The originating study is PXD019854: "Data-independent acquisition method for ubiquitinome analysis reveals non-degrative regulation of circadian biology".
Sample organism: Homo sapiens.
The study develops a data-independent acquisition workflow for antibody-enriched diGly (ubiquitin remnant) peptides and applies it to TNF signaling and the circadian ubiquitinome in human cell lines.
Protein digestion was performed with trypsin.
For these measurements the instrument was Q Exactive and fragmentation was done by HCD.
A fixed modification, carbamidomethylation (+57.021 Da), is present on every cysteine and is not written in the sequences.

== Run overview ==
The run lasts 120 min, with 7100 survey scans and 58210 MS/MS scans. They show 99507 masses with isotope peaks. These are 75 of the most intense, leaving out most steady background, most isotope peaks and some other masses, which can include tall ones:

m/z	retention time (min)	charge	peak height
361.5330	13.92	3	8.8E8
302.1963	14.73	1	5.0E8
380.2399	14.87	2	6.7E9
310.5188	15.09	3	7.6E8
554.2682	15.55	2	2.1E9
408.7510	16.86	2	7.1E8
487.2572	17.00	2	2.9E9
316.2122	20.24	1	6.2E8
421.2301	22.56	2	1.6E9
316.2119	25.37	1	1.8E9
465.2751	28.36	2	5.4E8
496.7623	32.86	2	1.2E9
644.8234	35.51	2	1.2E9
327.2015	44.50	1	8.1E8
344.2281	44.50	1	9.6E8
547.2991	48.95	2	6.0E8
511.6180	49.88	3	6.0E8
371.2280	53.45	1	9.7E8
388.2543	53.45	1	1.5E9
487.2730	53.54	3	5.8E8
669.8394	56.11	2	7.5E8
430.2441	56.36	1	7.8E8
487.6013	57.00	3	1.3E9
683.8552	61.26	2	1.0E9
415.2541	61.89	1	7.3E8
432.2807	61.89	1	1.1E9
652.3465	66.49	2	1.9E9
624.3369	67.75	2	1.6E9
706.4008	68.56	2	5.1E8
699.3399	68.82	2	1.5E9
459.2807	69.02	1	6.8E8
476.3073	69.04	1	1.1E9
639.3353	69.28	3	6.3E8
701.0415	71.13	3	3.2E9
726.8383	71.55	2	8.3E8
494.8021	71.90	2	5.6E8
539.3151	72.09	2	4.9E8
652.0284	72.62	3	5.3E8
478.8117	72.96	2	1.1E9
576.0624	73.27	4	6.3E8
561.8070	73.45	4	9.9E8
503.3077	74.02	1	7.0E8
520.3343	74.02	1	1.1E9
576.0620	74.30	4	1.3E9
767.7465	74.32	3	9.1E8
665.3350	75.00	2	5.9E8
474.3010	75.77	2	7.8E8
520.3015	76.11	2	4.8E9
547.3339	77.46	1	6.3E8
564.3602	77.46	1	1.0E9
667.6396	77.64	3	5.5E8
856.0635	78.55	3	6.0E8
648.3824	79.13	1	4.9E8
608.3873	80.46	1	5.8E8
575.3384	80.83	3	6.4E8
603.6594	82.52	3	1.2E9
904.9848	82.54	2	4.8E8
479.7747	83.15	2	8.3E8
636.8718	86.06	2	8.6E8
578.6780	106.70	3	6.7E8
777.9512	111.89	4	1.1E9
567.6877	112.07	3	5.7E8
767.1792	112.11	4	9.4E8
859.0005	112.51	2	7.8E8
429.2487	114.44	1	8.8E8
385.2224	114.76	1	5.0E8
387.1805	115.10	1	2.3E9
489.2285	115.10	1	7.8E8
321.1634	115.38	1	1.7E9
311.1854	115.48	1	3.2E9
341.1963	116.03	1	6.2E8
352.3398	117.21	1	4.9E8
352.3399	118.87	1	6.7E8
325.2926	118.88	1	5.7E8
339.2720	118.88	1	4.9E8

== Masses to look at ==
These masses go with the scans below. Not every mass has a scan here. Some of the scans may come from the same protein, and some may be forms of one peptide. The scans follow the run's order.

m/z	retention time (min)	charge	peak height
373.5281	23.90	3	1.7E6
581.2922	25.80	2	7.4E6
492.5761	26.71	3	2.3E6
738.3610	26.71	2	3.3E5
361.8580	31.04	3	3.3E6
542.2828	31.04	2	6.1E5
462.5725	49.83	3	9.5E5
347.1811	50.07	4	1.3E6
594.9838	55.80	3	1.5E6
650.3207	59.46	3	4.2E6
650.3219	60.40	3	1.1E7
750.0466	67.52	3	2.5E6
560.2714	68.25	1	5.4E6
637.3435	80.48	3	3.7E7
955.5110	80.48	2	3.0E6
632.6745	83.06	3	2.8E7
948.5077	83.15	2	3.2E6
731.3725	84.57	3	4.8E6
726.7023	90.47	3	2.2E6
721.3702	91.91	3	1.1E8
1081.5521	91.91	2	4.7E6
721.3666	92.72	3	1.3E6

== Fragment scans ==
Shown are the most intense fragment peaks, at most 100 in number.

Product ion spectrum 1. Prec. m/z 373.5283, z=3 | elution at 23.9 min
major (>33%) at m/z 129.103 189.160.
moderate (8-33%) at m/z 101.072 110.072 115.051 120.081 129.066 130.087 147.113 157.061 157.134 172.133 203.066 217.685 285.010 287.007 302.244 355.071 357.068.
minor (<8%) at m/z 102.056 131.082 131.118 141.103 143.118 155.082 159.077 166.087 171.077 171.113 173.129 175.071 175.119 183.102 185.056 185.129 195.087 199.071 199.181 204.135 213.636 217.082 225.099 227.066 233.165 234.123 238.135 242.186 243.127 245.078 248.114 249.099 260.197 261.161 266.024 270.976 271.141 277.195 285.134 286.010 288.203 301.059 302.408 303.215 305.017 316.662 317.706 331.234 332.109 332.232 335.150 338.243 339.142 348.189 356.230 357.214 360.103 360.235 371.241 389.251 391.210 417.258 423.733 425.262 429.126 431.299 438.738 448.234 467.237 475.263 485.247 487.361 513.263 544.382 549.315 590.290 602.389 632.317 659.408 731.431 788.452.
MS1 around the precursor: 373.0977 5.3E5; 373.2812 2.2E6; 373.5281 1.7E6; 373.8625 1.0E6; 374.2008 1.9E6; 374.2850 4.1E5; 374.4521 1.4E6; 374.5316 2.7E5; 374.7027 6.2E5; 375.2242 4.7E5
Candidate: no reliable match

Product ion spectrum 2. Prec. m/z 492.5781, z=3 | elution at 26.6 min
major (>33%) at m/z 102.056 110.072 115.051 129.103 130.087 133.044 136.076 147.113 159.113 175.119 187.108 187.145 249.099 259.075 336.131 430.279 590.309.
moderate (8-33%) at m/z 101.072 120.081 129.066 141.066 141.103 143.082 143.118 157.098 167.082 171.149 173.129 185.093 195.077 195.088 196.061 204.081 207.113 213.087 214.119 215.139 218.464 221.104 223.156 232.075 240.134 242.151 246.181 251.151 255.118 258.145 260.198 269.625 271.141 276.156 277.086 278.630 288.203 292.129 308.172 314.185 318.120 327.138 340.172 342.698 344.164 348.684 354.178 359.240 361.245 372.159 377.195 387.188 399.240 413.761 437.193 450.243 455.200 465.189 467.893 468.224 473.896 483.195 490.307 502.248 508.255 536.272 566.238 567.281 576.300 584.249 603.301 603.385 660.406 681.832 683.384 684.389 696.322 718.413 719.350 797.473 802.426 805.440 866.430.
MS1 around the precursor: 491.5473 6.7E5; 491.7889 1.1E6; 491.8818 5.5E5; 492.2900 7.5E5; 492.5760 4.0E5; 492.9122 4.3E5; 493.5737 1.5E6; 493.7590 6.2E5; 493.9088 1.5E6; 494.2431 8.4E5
Candidate: (pyro)-QHSFTSSDK(gg)TIK (99%)
Source protein: Uncharacterized protein C8orf76 (C8orf76, Q96K31) (or a close relative)
Interpreted peaks: immonium Q = 101.072, immonium H = 110.072, immonium F = 120.081, y1-H2O+ = 129.103, y1-NH3+ = 130.087, y1+ = 147.113, a2+ = 221.104, b2-NH3+ = 232.075, b2+ = 249.099, y2+ = 260.198, b3-H2O+ = 318.120, b6-H2O++ = 327.138, b3+ = 336.131, y3+ = 361.245, b4-H2O+ = 465.189, b4+ = 483.195, b5-H2O+ = 566.238, b5+ = 584.249, y4+ = 603.385, y5+ = 718.413, y6+ = 805.440

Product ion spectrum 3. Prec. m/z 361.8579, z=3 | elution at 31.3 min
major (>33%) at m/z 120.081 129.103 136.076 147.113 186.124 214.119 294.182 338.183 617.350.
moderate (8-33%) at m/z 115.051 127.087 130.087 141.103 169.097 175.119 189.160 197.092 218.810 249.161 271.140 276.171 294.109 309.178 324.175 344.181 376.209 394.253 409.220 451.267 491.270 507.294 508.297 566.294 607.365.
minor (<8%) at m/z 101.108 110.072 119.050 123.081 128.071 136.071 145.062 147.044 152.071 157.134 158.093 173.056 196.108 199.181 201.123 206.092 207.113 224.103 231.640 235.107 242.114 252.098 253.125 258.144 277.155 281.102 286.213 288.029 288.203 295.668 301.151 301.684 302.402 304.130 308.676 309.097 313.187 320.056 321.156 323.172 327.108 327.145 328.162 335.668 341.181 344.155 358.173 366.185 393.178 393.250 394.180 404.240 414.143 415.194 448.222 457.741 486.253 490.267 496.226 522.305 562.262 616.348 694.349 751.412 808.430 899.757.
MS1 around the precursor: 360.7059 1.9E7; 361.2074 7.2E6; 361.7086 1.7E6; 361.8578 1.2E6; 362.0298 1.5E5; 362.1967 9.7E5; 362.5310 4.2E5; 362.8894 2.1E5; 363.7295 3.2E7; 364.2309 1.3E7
Candidate: FK(gg)GDLAYR (99%)
Source protein: Uncharacterized protein C8orf76 (C8orf76, Q96K31) (or a close relative)
Interpreted peaks: immonium F = 120.081, immonium Y = 136.076, y1-NH3+ = 158.093, y1+ = 175.119, y2-NH3+ = 321.156, y2+ = 338.183, y3+ = 409.220, int K(gg)GD = 415.194, y4+ = 522.305, b4+ = 562.262, y6+ = 694.349

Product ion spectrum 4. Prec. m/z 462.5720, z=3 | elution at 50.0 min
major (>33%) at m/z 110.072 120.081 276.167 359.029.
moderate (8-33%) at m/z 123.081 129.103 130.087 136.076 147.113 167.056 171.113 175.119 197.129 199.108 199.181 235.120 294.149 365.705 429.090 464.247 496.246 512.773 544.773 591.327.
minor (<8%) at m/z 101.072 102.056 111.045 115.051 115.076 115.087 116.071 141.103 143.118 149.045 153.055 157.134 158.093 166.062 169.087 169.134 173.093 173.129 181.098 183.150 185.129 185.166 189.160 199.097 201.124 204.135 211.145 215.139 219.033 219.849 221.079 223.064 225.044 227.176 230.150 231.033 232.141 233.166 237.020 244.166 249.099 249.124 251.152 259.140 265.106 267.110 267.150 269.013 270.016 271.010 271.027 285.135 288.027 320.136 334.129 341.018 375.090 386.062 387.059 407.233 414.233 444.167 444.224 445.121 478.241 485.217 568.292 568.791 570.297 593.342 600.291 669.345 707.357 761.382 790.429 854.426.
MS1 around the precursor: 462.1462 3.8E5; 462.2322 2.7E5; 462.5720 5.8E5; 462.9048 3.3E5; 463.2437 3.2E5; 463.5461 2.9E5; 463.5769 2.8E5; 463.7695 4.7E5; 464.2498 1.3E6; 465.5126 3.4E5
Candidate: VPTPHFHYIM(ox)K (99%)
Source protein: Ectonucleotide pyrophosphatase/phosphodiesterase family member 5 (ENPP5, Q9UJA9)
Interpreted peaks: immonium H = 110.072, immonium F = 120.081, y1-H2O+ = 129.103, y1-NH3+ = 130.087, immonium Y = 136.076, y1+ = 147.113, a2+ = 169.134, b2+ = 197.129, y2-CH4SO+ = 230.150, y2+ = 294.149, y3+ = 407.233, y7-CH4SO++ = 464.247, y7++ = 496.246, y8-CH4SO++ = 512.773, y8++ = 544.773, y4+ = 570.297, y5+ = 707.357, y6-CH4SO+ = 790.429, y6+ = 854.426

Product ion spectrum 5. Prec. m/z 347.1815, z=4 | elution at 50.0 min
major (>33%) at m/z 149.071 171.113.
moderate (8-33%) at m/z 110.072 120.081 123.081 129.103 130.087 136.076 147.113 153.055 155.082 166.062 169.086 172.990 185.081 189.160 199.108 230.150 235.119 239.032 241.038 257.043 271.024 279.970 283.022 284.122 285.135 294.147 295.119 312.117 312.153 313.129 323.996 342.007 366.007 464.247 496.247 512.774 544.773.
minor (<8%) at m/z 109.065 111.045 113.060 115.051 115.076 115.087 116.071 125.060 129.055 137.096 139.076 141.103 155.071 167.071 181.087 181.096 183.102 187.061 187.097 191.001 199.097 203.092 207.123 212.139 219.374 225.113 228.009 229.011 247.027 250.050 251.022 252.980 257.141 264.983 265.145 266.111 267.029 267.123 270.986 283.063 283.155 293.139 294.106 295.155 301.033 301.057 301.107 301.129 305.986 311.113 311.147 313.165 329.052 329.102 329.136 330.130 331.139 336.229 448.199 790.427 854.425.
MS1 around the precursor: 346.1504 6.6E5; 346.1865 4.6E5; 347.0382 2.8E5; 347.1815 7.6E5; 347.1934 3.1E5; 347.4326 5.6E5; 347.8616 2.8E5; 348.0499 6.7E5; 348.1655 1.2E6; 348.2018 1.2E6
Same neutral mass as scan 4, in a different charge state and at about the same time. Recurring here: scan 4's y1+, y2+, y6+, y7++ and y8++.
Candidate: VPTPHFHYIM(ox)K (90%)
Source protein: Ectonucleotide pyrophosphatase/phosphodiesterase family member 5 (ENPP5, Q9UJA9)
Interpreted peaks: immonium H = 110.072, immonium F = 120.081, y1-H2O+ = 129.103, y1-NH3+ = 130.087, immonium Y = 136.076, y1+ = 147.113, y2-CH4SO+ = 230.150, y2+ = 294.147, y7-CH4SO++ = 464.247, y7++ = 496.247, y8-CH4SO++ = 512.774, y8++ = 544.773, y6-CH4SO+ = 790.427, y6+ = 854.425

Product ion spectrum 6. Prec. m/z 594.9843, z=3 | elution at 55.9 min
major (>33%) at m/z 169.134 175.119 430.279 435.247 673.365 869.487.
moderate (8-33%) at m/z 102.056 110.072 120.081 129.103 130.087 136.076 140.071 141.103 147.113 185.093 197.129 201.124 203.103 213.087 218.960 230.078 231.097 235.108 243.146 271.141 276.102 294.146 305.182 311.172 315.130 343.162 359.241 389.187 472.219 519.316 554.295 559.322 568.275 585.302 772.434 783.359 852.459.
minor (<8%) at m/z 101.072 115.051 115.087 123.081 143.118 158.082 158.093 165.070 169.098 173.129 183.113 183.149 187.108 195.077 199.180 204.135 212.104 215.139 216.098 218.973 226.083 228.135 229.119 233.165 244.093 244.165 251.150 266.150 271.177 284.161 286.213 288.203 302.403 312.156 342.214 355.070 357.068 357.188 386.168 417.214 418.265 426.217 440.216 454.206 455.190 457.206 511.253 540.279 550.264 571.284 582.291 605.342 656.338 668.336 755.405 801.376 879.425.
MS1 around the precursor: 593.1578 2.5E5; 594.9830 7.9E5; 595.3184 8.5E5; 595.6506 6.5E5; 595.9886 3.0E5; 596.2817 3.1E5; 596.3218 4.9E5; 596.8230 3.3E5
Candidate: ETVK(gg)NDLPVNEAAIR (99%)
Source protein: Mitochondrial fission regulator 2 (MTFR2, Q6P444)
Interpreted peaks: a1+ = 102.056, y1-NH3+ = 158.093, int PV-CO = 169.134, int TV-CO = 173.129, y1+ = 175.119, int TV-H2O = 183.113, int PV = 197.129, int TV = 201.124, a2+ = 203.103, b2-H2O+ = 213.087, int NE-CO = 216.098, int NE-H2O = 226.083, int DL = 229.119, int ND = 230.078, b2+ = 231.097, int NE = 244.093, y2-NH3+ = 271.177, y2+ = 288.203, int PVN = 311.172, b3-H2O+ = 312.156, int NEA = 315.130, y3-NH3+ = 342.214, int NDL = 343.162, int K(gg)N = 357.188, y3+ = 359.241, int NEAA = 386.168, y4+ = 430.279, y8++ = 435.247, int NDLP = 440.216, int K(gg)ND = 472.219, int PVNEA = 511.253, b4-H2O+ = 554.295, y5+ = 559.322, int VK(gg)ND = 571.284, int PVNEAA = 582.291, int K(gg)NDL = 585.302, y6-NH3+ = 656.338, b5-H2O+ = 668.336, y6+ = 673.365, y7-NH3+ = 755.405, y7+ = 772.434, b6-H2O+ = 783.359, b6+ = 801.376, y8-NH3+ = 852.459, y8+ = 869.487

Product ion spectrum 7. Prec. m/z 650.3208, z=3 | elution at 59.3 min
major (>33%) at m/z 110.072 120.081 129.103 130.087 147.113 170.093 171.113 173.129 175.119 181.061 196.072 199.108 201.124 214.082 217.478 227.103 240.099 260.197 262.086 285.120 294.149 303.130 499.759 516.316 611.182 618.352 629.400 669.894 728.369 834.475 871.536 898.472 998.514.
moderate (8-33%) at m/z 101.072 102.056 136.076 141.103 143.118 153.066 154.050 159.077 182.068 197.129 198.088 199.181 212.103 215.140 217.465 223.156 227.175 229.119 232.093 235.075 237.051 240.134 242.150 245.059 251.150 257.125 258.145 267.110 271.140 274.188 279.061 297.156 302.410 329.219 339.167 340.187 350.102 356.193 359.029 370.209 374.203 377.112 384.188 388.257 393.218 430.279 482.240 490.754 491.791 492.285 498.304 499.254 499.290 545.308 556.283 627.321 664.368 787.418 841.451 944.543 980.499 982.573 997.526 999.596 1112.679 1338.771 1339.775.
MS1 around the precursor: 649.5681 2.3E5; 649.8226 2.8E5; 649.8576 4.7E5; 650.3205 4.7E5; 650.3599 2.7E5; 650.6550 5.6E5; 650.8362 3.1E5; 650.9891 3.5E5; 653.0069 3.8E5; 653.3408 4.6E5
Candidate: NM(ox)DSM(ox)PELQK(gg)LQQLK (99%)
Source protein: Regulator of nonsense transcripts 1 (UPF1, Q92900)
Interpreted peaks: immonium Q = 101.072, immonium E = 102.056, y1-H2O+ = 129.103, y1-NH3+ = 130.087, y1+ = 147.113, b2-CH4SO+ = 198.088, b2-NH3+ = 245.059, y2+ = 260.197, b2+ = 262.086, int PEL = 340.187, int M(ox)DS = 350.102, int LQQ = 370.209, b3+ = 377.112, y3+ = 388.257, y7-NH3++ = 491.791, y4-H2O+ = 498.304, y4-NH3+ = 499.290, y4+ = 516.316, b5+ = 611.182, y5+ = 629.400, y10++ = 669.894, y6+ = 871.536, y7-NH3+ = 982.573, y7+ = 999.596, y8+ = 1112.679, y10+ = 1338.771, y10+ isotope = 1339.775

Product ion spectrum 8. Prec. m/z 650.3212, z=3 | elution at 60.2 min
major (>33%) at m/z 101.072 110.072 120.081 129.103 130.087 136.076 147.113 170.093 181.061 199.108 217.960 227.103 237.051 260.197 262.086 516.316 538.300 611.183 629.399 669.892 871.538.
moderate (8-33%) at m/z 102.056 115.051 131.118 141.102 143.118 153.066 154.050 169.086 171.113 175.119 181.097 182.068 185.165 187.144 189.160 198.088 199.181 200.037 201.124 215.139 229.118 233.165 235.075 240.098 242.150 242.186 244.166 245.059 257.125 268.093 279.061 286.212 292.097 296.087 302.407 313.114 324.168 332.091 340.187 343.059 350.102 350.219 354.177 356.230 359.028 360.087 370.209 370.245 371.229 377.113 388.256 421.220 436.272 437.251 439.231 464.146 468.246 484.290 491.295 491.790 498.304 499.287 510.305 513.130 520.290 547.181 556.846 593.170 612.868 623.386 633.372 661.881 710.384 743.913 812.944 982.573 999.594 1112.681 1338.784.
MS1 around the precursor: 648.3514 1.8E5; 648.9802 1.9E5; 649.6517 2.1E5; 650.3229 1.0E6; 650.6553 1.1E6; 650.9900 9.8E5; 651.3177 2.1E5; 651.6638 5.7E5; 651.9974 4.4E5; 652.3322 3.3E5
Same precursor as scan 7. Recurring here: that scan's y3+, y4+, y5+, y6+, y7+, y8+, y10+ and y10++.
Candidate: NM(ox)DSM(ox)PELQK(gg)LQQLK (99%)
Source protein: Regulator of nonsense transcripts 1 (UPF1, Q92900)
Interpreted peaks: immonium Q = 101.072, immonium E = 102.056, y1-H2O+ = 129.103, y1-NH3+ = 130.087, y1+ = 147.113, b2-CH4SO+ = 198.088, y2-H2O+ = 242.186, b2-NH3+ = 245.059, y2+ = 260.197, b2+ = 262.086, b3-CH4SO+ = 313.114, int M(ox)DS-H2O = 332.091, int PEL = 340.187, int M(ox)DS = 350.102, b3-NH3+ = 360.087, int LQQ = 370.209, y3-H2O+ = 370.245, y3-NH3+ = 371.229, b3+ = 377.113, y3+ = 388.256, y6++ = 436.272, b4+ = 464.146, int PELQ = 468.246, int LQK(gg) = 484.290, y7-NH3++ = 491.790, y4-H2O+ = 498.304, y4-NH3+ = 499.287, y4+ = 516.316, b5-CH4SO+ = 547.181, y8++ = 556.846, b5-H2O+ = 593.170, b5+ = 611.183, y5+ = 629.399, y10++ = 669.892, int PELQK(gg) = 710.384, y6+ = 871.538, y7-NH3+ = 982.573, y7+ = 999.594, y8+ = 1112.681, y10+ = 1338.784

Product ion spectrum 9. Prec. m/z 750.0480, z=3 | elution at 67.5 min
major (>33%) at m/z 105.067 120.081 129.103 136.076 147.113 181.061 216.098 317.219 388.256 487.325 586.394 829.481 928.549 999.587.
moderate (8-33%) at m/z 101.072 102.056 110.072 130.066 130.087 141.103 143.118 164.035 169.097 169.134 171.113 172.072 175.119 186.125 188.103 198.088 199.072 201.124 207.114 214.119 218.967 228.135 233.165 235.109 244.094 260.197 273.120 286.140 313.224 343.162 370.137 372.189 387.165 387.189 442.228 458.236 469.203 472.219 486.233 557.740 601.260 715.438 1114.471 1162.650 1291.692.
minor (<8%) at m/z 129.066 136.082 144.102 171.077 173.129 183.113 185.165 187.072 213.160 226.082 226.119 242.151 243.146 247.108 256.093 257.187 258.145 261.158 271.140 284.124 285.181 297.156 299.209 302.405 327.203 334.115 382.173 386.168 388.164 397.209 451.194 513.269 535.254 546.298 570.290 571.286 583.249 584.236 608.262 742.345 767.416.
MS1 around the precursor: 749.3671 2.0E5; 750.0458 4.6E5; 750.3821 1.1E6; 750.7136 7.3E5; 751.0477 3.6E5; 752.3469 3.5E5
Candidate: SQGNVDNK(gg)EYAVNEVVAGIK (99%)
Source protein: Mortality factor 4-like protein 2 (MORF4L2, Q15014)
Interpreted peaks: immonium Q = 101.072, immonium E = 102.056, int AG = 129.066, y1-H2O+ = 129.103, y1-NH3+ = 130.087, immonium Y = 136.076, int AV-CO = 143.118, y1+ = 147.113, int AV = 171.113, int GN = 172.072, int NV-CO = 186.125, a2+ = 188.103, b2-H2O+ = 198.088, b2-NH3+ = 199.072, int YA-CO = 207.114, int NV = 214.119, b2+ = 216.098, int NE-H2O = 226.082, int VAG = 228.135, int YA = 235.109, int AGI = 242.151, int NE = 244.094, b3-NH3+ = 256.093, y2+ = 260.197, int GNV = 271.140, b3+ = 273.120, y3-H2O+ = 299.209, y3+ = 317.219, int VVAG = 327.203, int VNE = 343.162, b4-NH3+ = 370.137, int K(gg)E = 372.189, int GNVD = 386.168, b4+ = 387.165, y4+ = 388.256, int VNEV = 442.228, a5+ = 458.236, b5-NH3+ = 469.203, int DNK(gg) = 472.219, b5+ = 486.233, y5+ = 487.325, int K(gg)EY = 535.254, int VDNK(gg) = 571.286, b6-H2O+ = 583.249, b6-NH3+ = 584.236, y6+ = 586.394, b6+ = 601.260, y7+ = 715.438, y13++ = 767.416, y8+ = 829.481, y9+ = 928.549, y10+ = 999.587, y11+ = 1162.650, y12+ = 1291.692

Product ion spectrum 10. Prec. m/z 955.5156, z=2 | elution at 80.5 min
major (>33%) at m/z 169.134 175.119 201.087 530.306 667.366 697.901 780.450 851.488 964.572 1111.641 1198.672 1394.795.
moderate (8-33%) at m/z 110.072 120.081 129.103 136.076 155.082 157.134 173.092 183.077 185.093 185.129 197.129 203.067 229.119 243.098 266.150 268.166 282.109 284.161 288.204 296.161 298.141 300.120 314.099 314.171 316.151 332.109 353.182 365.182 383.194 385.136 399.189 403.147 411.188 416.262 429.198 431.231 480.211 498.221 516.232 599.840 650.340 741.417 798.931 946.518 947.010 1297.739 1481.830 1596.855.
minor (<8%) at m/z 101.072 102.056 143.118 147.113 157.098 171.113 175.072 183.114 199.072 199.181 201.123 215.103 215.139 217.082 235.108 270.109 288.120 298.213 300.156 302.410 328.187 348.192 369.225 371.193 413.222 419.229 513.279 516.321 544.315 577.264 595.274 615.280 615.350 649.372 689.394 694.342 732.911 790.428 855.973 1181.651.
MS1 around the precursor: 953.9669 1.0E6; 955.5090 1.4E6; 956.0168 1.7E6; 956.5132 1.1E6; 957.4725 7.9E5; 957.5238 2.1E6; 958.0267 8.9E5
Candidate: EAIDSPVSFLALHNQIR (99%)
Source protein: Regulator of nonsense transcripts 1 (UPF1, Q92900)
Interpreted peaks: immonium Q = 101.072, a1+ = 102.056, immonium H = 110.072, immonium F = 120.081, int SP-CO = 157.098, int AI-CO = 157.134, int PV-CO = 169.134, a2+ = 173.092, int DS-CO = 175.072, y1+ = 175.119, b2-H2O+ = 183.077, int SP = 185.093, int AI = 185.129, int PV = 197.129, b2+ = 201.087, int ID-CO = 201.123, int DS = 203.067, int ID = 229.119, int SF = 235.108, int SPV-H2O = 266.150, int DSP-H2O = 282.109, int SPV = 284.161, y2+ = 288.204, b3-H2O+ = 296.161, int IDS-H2O = 298.141, int LAL = 298.213, int DSP = 300.120, int AID = 300.156, b3+ = 314.171, int IDS = 316.151, int SFL = 348.192, int SPVS = 371.193, int DSPV = 399.189, b4-H2O+ = 411.188, y3+ = 416.262, int SFLA = 419.229, b4+ = 429.198, int PVSF = 431.231, b5-H2O+ = 498.221, y4-NH3+ = 513.279, b5+ = 516.232, y4+ = 530.306, int PVSFL = 544.315, b6-H2O+ = 595.274, y10++ = 599.840, int PVSFLA = 615.350, y11++ = 649.372, y5-NH3+ = 650.340, y5+ = 667.366, y12-NH3++ = 689.394, b7-H2O+ = 694.342, y12++ = 697.901, y13-NH3++ = 732.911, y13++ = 741.417, y6+ = 780.450, y14++ = 798.931, y7+ = 851.488, y8+ = 964.572, y9+ = 1111.641, y10-NH3+ = 1181.651, y10+ = 1198.672, y11+ = 1297.739, y12+ = 1394.795, y13+ = 1481.830, y14+ = 1596.855

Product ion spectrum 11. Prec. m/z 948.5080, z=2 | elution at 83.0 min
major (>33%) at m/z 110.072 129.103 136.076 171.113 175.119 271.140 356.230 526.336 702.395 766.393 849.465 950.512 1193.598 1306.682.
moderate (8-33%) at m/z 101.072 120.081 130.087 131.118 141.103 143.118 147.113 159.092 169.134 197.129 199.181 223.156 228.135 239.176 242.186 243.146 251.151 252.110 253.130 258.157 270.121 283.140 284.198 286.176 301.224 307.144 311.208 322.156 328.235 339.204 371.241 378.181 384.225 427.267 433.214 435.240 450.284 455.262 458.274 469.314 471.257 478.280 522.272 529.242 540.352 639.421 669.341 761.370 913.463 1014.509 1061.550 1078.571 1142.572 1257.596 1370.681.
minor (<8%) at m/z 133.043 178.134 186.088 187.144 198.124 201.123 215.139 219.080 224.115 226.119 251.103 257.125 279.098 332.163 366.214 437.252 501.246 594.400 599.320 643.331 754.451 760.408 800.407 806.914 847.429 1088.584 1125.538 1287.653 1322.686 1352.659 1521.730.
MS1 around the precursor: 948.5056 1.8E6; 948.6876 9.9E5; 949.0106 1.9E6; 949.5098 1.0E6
Candidate: VALK(gg)LDQTFPFSLM(ox)R (99%)
Source protein: Rhomboid domain-containing protein 2 (RHBDD2, Q6NTF9)
Interpreted peaks: immonium Q = 101.072, immonium F = 120.081, a2+ = 143.118, b2+ = 171.113, y1+ = 175.119, y2-CH4SO+ = 258.157, b3+ = 284.198, y2+ = 322.156, int PFS = 332.163, y3-CH4SO+ = 371.241, int ALK(gg) = 427.267, y3+ = 435.240, y4-CH4SO+ = 458.274, int LK(gg)L = 469.314, int K(gg)LD = 471.257, y4+ = 522.272, b4+ = 526.336, int ALK(gg)L = 540.352, int K(gg)LDQ = 599.320, b5+ = 639.421, y5+ = 669.341, y6-CH4SO+ = 702.395, b6+ = 754.451, y6+ = 766.393, y12++ = 806.914, y7-CH4SO+ = 849.465, y7+ = 913.463, y8-CH4SO+ = 950.512, y8+ = 1014.509, y9-CH4SO+ = 1078.571, y9-NH3+ = 1125.538, y9+ = 1142.572, y10-CH4SO+ = 1193.598, y10+ = 1257.596, y11-CH4SO+ = 1306.682, y11-H2O+ = 1352.659, y11+ = 1370.681

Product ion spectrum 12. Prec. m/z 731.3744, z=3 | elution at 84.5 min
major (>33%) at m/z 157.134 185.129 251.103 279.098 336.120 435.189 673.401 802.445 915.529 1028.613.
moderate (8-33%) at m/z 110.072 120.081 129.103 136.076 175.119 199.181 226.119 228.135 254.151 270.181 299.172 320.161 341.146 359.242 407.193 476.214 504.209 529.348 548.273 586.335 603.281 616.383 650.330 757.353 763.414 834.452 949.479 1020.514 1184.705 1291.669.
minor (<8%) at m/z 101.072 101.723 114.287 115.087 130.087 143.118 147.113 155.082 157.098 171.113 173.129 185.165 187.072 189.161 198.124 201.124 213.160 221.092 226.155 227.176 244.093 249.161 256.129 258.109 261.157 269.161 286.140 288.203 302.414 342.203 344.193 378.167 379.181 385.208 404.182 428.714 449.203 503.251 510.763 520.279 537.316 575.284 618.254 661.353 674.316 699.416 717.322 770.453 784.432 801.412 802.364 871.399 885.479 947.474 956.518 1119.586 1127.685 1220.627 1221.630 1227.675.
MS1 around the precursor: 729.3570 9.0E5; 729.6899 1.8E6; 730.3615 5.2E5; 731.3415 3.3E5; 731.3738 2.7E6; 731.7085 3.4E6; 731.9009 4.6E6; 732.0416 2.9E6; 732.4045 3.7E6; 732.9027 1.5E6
Candidate: ALNPQDYVATVADALK(gg)M(ox)NK (98%)
Source protein: Solute carrier family 12 member 9 (SLC12A9, Q9BXP2)
Interpreted peaks: immonium Q = 101.072, y1-H2O+ = 129.103, y1-NH3+ = 130.087, immonium Y = 136.076, y1+ = 147.113, a2+ = 157.134, b2+ = 185.129, int ADA = 258.109, y2+ = 261.157, int VAD = 286.140, b3+ = 299.172, int PQD = 341.146, y3-CH4SO+ = 344.193, int DYV = 378.167, int DYVA = 449.203, int PQDY = 504.209, y8++ = 510.763, y4-CH4SO+ = 586.335, int PQDYV = 603.281, y4+ = 650.330, int PQDYVA = 674.316, y5-CH4SO+ = 699.416, y5+ = 763.414, y6-CH4SO+ = 770.453, y6+ = 834.452, y7-CH4SO+ = 885.479, y16++ = 947.474, y7+ = 949.479, y8-CH4SO+ = 956.518, y8+ = 1020.514, y9+ = 1119.586, y10+ = 1220.627, y10+ isotope = 1221.630, y11-CH4SO+ = 1227.675, y11+ = 1291.669
Another precursor seems to contribute: DYGVLLEGSGLALR, charge 2, m/z 731.90; its peaks: y1+ = 175.119, b2+ = 279.098, y2+ = 288.203, b3+ = 336.120, y3+ = 359.242, b4+ = 435.189, y5+ = 529.348, b5+ = 548.273, y6+ = 616.383, b6+ = 661.353, y7+ = 673.401, y8+ = 802.445, y9+ = 915.529, y10+ = 1028.613, y11+ = 1127.685, y12+ = 1184.705

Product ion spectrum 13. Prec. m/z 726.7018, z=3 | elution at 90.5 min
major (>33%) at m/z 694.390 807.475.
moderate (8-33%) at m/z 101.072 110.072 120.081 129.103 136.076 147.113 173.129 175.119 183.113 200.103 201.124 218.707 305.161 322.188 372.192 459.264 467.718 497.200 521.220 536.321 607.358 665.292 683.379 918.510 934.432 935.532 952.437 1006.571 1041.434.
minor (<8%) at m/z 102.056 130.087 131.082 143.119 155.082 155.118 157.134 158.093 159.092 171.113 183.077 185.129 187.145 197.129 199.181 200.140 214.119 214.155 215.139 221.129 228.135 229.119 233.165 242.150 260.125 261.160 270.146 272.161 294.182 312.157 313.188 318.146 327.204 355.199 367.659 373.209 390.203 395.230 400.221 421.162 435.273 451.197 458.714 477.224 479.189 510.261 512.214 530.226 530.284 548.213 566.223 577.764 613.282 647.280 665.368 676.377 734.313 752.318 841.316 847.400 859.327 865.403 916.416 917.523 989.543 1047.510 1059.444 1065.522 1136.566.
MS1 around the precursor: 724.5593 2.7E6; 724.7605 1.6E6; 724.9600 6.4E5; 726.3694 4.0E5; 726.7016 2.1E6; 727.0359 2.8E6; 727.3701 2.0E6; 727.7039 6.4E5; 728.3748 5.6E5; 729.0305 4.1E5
Candidate: no peptide assigned

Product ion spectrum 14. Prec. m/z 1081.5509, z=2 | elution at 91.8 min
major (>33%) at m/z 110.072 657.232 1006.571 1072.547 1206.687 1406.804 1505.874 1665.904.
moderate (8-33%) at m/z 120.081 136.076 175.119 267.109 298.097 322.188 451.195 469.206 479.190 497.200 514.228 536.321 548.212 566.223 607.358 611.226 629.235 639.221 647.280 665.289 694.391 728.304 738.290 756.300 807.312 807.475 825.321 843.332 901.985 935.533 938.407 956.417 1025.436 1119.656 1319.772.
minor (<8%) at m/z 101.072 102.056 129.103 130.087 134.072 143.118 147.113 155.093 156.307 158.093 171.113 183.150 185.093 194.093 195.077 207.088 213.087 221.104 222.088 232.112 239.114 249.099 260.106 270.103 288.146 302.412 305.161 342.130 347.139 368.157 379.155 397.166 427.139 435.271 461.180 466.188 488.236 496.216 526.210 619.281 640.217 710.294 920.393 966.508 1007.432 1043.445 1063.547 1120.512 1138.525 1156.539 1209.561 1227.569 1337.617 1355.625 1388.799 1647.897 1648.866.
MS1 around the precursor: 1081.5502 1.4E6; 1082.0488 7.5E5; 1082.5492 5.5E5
Candidate: ETEHCVSLSLAQLSATIFR (99%)
Source protein: Importin-4 (IPO4, Q8TEX9)
Interpreted peaks: immonium Q = 101.072, a1+ = 102.056, immonium H = 110.072, immonium F = 120.081, y1-NH3+ = 158.093, y1+ = 175.119, b2-H2O+ = 213.087, int CV-CO = 232.112, int EH-CO = 239.114, int EH-H2O = 249.099, int CV = 260.106, int EH = 267.109, int HC-CO = 270.103, int HC = 298.097, y2-NH3+ = 305.161, y2+ = 322.188, b3-H2O+ = 342.130, int CVS = 347.139, int TEH = 368.157, int HCV = 397.166, int EHC = 427.139, y3+ = 435.271, a4+ = 469.206, b4-H2O+ = 479.190, b4+ = 497.200, int EHCV = 526.210, y4+ = 536.321, y5+ = 607.358, a5+ = 629.235, b5-H2O+ = 639.221, b5+ = 657.232, y6+ = 694.391, a6+ = 728.304, b6-H2O+ = 738.290, b6+ = 756.300, y7+ = 807.475, b7-H2O+ = 825.321, b7+ = 843.332, y16++ = 901.985, y8+ = 935.533, b8-H2O+ = 938.407, b8+ = 956.417, y17++ = 966.508, y9+ = 1006.571, b9-H2O+ = 1025.436, b9+ = 1043.445, precursor-H2O++ = 1072.547, y10+ = 1119.656, b10-H2O+ = 1138.525, b10+ = 1156.539, y11+ = 1206.687, b11-H2O+ = 1209.561, b11+ = 1227.569, y12+ = 1319.772, b12-H2O+ = 1337.617, b12+ = 1355.625, y13-H2O+ = 1388.799, y13+ = 1406.804, y14+ = 1505.874, y15-H2O+ = 1647.897, y15-NH3+ = 1648.866, y15+ = 1665.904

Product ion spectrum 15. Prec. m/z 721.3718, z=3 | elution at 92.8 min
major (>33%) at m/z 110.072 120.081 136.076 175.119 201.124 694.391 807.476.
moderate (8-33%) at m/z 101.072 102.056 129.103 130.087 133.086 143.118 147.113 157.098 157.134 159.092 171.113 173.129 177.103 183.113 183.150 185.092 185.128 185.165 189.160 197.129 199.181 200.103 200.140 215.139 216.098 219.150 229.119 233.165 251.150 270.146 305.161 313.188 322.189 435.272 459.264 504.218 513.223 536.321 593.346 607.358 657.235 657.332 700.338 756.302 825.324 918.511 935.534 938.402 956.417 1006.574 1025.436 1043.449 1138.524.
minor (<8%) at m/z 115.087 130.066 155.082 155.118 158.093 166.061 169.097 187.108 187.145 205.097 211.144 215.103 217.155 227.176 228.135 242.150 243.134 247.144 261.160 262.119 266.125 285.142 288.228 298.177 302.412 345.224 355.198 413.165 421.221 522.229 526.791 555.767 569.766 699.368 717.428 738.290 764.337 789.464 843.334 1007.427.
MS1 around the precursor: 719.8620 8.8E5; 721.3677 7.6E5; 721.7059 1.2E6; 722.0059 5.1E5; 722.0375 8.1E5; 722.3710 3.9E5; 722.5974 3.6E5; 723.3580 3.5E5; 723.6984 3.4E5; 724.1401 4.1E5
Same neutral mass as scan 14, at another charge. The peaks in common include that scan's y2+, y3+, y4+, y5+, y6+, y7+, y8+ and y9+.
Candidate: ETEHCVSLSLAQLSATIFR (99%)
Source protein: Importin-4 (IPO4, Q8TEX9)
Interpreted peaks: immonium Q = 101.072, a1+ = 102.056, immonium H = 110.072, immonium F = 120.081, int LA-CO = 157.134, y1-NH3+ = 158.093, int VS-H2O = 169.097, int SL-CO = 173.129, y1+ = 175.119, int SL-H2O = 183.113, int LA = 185.128, int VS = 187.108, int TI-CO = 187.145, int TI-H2O = 197.129, int AQ = 200.103, int SL = 201.124, int TI = 215.139, int IF-CO = 233.165, int QL = 242.150, int IF = 261.160, y2-NH3+ = 305.161, int LAQ = 313.188, y2+ = 322.189, b7-H2O++ = 413.165, y3+ = 435.272, y8-H2O++ = 459.264, b9-H2O++ = 513.223, b9++ = 522.229, y4+ = 536.321, b10-H2O++ = 569.766, y5+ = 607.358, b5+ = 657.235, y6+ = 694.391, b6-H2O+ = 738.290, b6+ = 756.302, y7-H2O+ = 789.464, y7+ = 807.476, b7-H2O+ = 825.324, b7+ = 843.334, y8-NH3+ = 918.511, y8+ = 935.534, b8-H2O+ = 938.402, b8+ = 956.417, y9+ = 1006.574, b9-H2O+ = 1025.436, b9+ = 1043.449, b10-H2O+ = 1138.524

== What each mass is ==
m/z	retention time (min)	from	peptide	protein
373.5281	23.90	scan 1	no label	-
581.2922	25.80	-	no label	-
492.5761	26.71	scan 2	(pyro)-QHSFTSSDK(gg)TIK	C8orf76 (or a close relative)
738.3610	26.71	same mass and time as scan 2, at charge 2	(pyro)-QHSFTSSDK(gg)TIK	C8orf76 (or a close relative)
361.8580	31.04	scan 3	FK(gg)GDLAYR	C8orf76 (or a close relative)
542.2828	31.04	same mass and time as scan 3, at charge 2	FK(gg)GDLAYR	C8orf76 (or a close relative)
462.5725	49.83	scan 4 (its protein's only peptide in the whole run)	VPTPHFHYIM(ox)K	ENPP5 (rests on one peptide)
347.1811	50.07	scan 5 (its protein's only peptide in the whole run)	VPTPHFHYIM(ox)K	ENPP5 (rests on one peptide)
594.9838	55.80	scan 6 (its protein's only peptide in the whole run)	ETVK(gg)NDLPVNEAAIR	MTFR2 (rests on one peptide)
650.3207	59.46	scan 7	NM(ox)DSM(ox)PELQK(gg)LQQLK	UPF1
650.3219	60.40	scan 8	NM(ox)DSM(ox)PELQK(gg)LQQLK	UPF1
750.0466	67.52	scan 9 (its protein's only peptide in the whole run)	SQGNVDNK(gg)EYAVNEVVAGIK	MORF4L2 (rests on one peptide)
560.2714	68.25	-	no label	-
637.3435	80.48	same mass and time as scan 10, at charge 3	EAIDSPVSFLALHNQIR	UPF1
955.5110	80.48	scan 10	EAIDSPVSFLALHNQIR	UPF1
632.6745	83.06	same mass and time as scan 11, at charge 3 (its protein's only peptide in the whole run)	VALK(gg)LDQTFPFSLM(ox)R	RHBDD2 (rests on one peptide)
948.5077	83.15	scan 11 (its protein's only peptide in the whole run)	VALK(gg)LDQTFPFSLM(ox)R	RHBDD2 (rests on one peptide)
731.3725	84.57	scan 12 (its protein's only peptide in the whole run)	ALNPQDYVATVADALK(gg)M(ox)NK	SLC12A9 (rests on one peptide)
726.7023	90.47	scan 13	no label	-
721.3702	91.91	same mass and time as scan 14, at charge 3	ETEHCVSLSLAQLSATIFR	IPO4
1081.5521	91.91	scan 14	ETEHCVSLSLAQLSATIFR	IPO4
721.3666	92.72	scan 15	ETEHCVSLSLAQLSATIFR	IPO4

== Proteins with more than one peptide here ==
- Scans 2 and 3: 2 peptides of Uncharacterized protein C8orf76 (C8orf76, Q96K31). These scans cover residues 59-66 and 191-202 of its 380 residues. Each could also come from a close relative.
- Scans 7, 8 and 10: 2 peptides of Regulator of nonsense transcripts 1 (UPF1, Q92900). These scans cover residues 561-592 of its 1129 residues.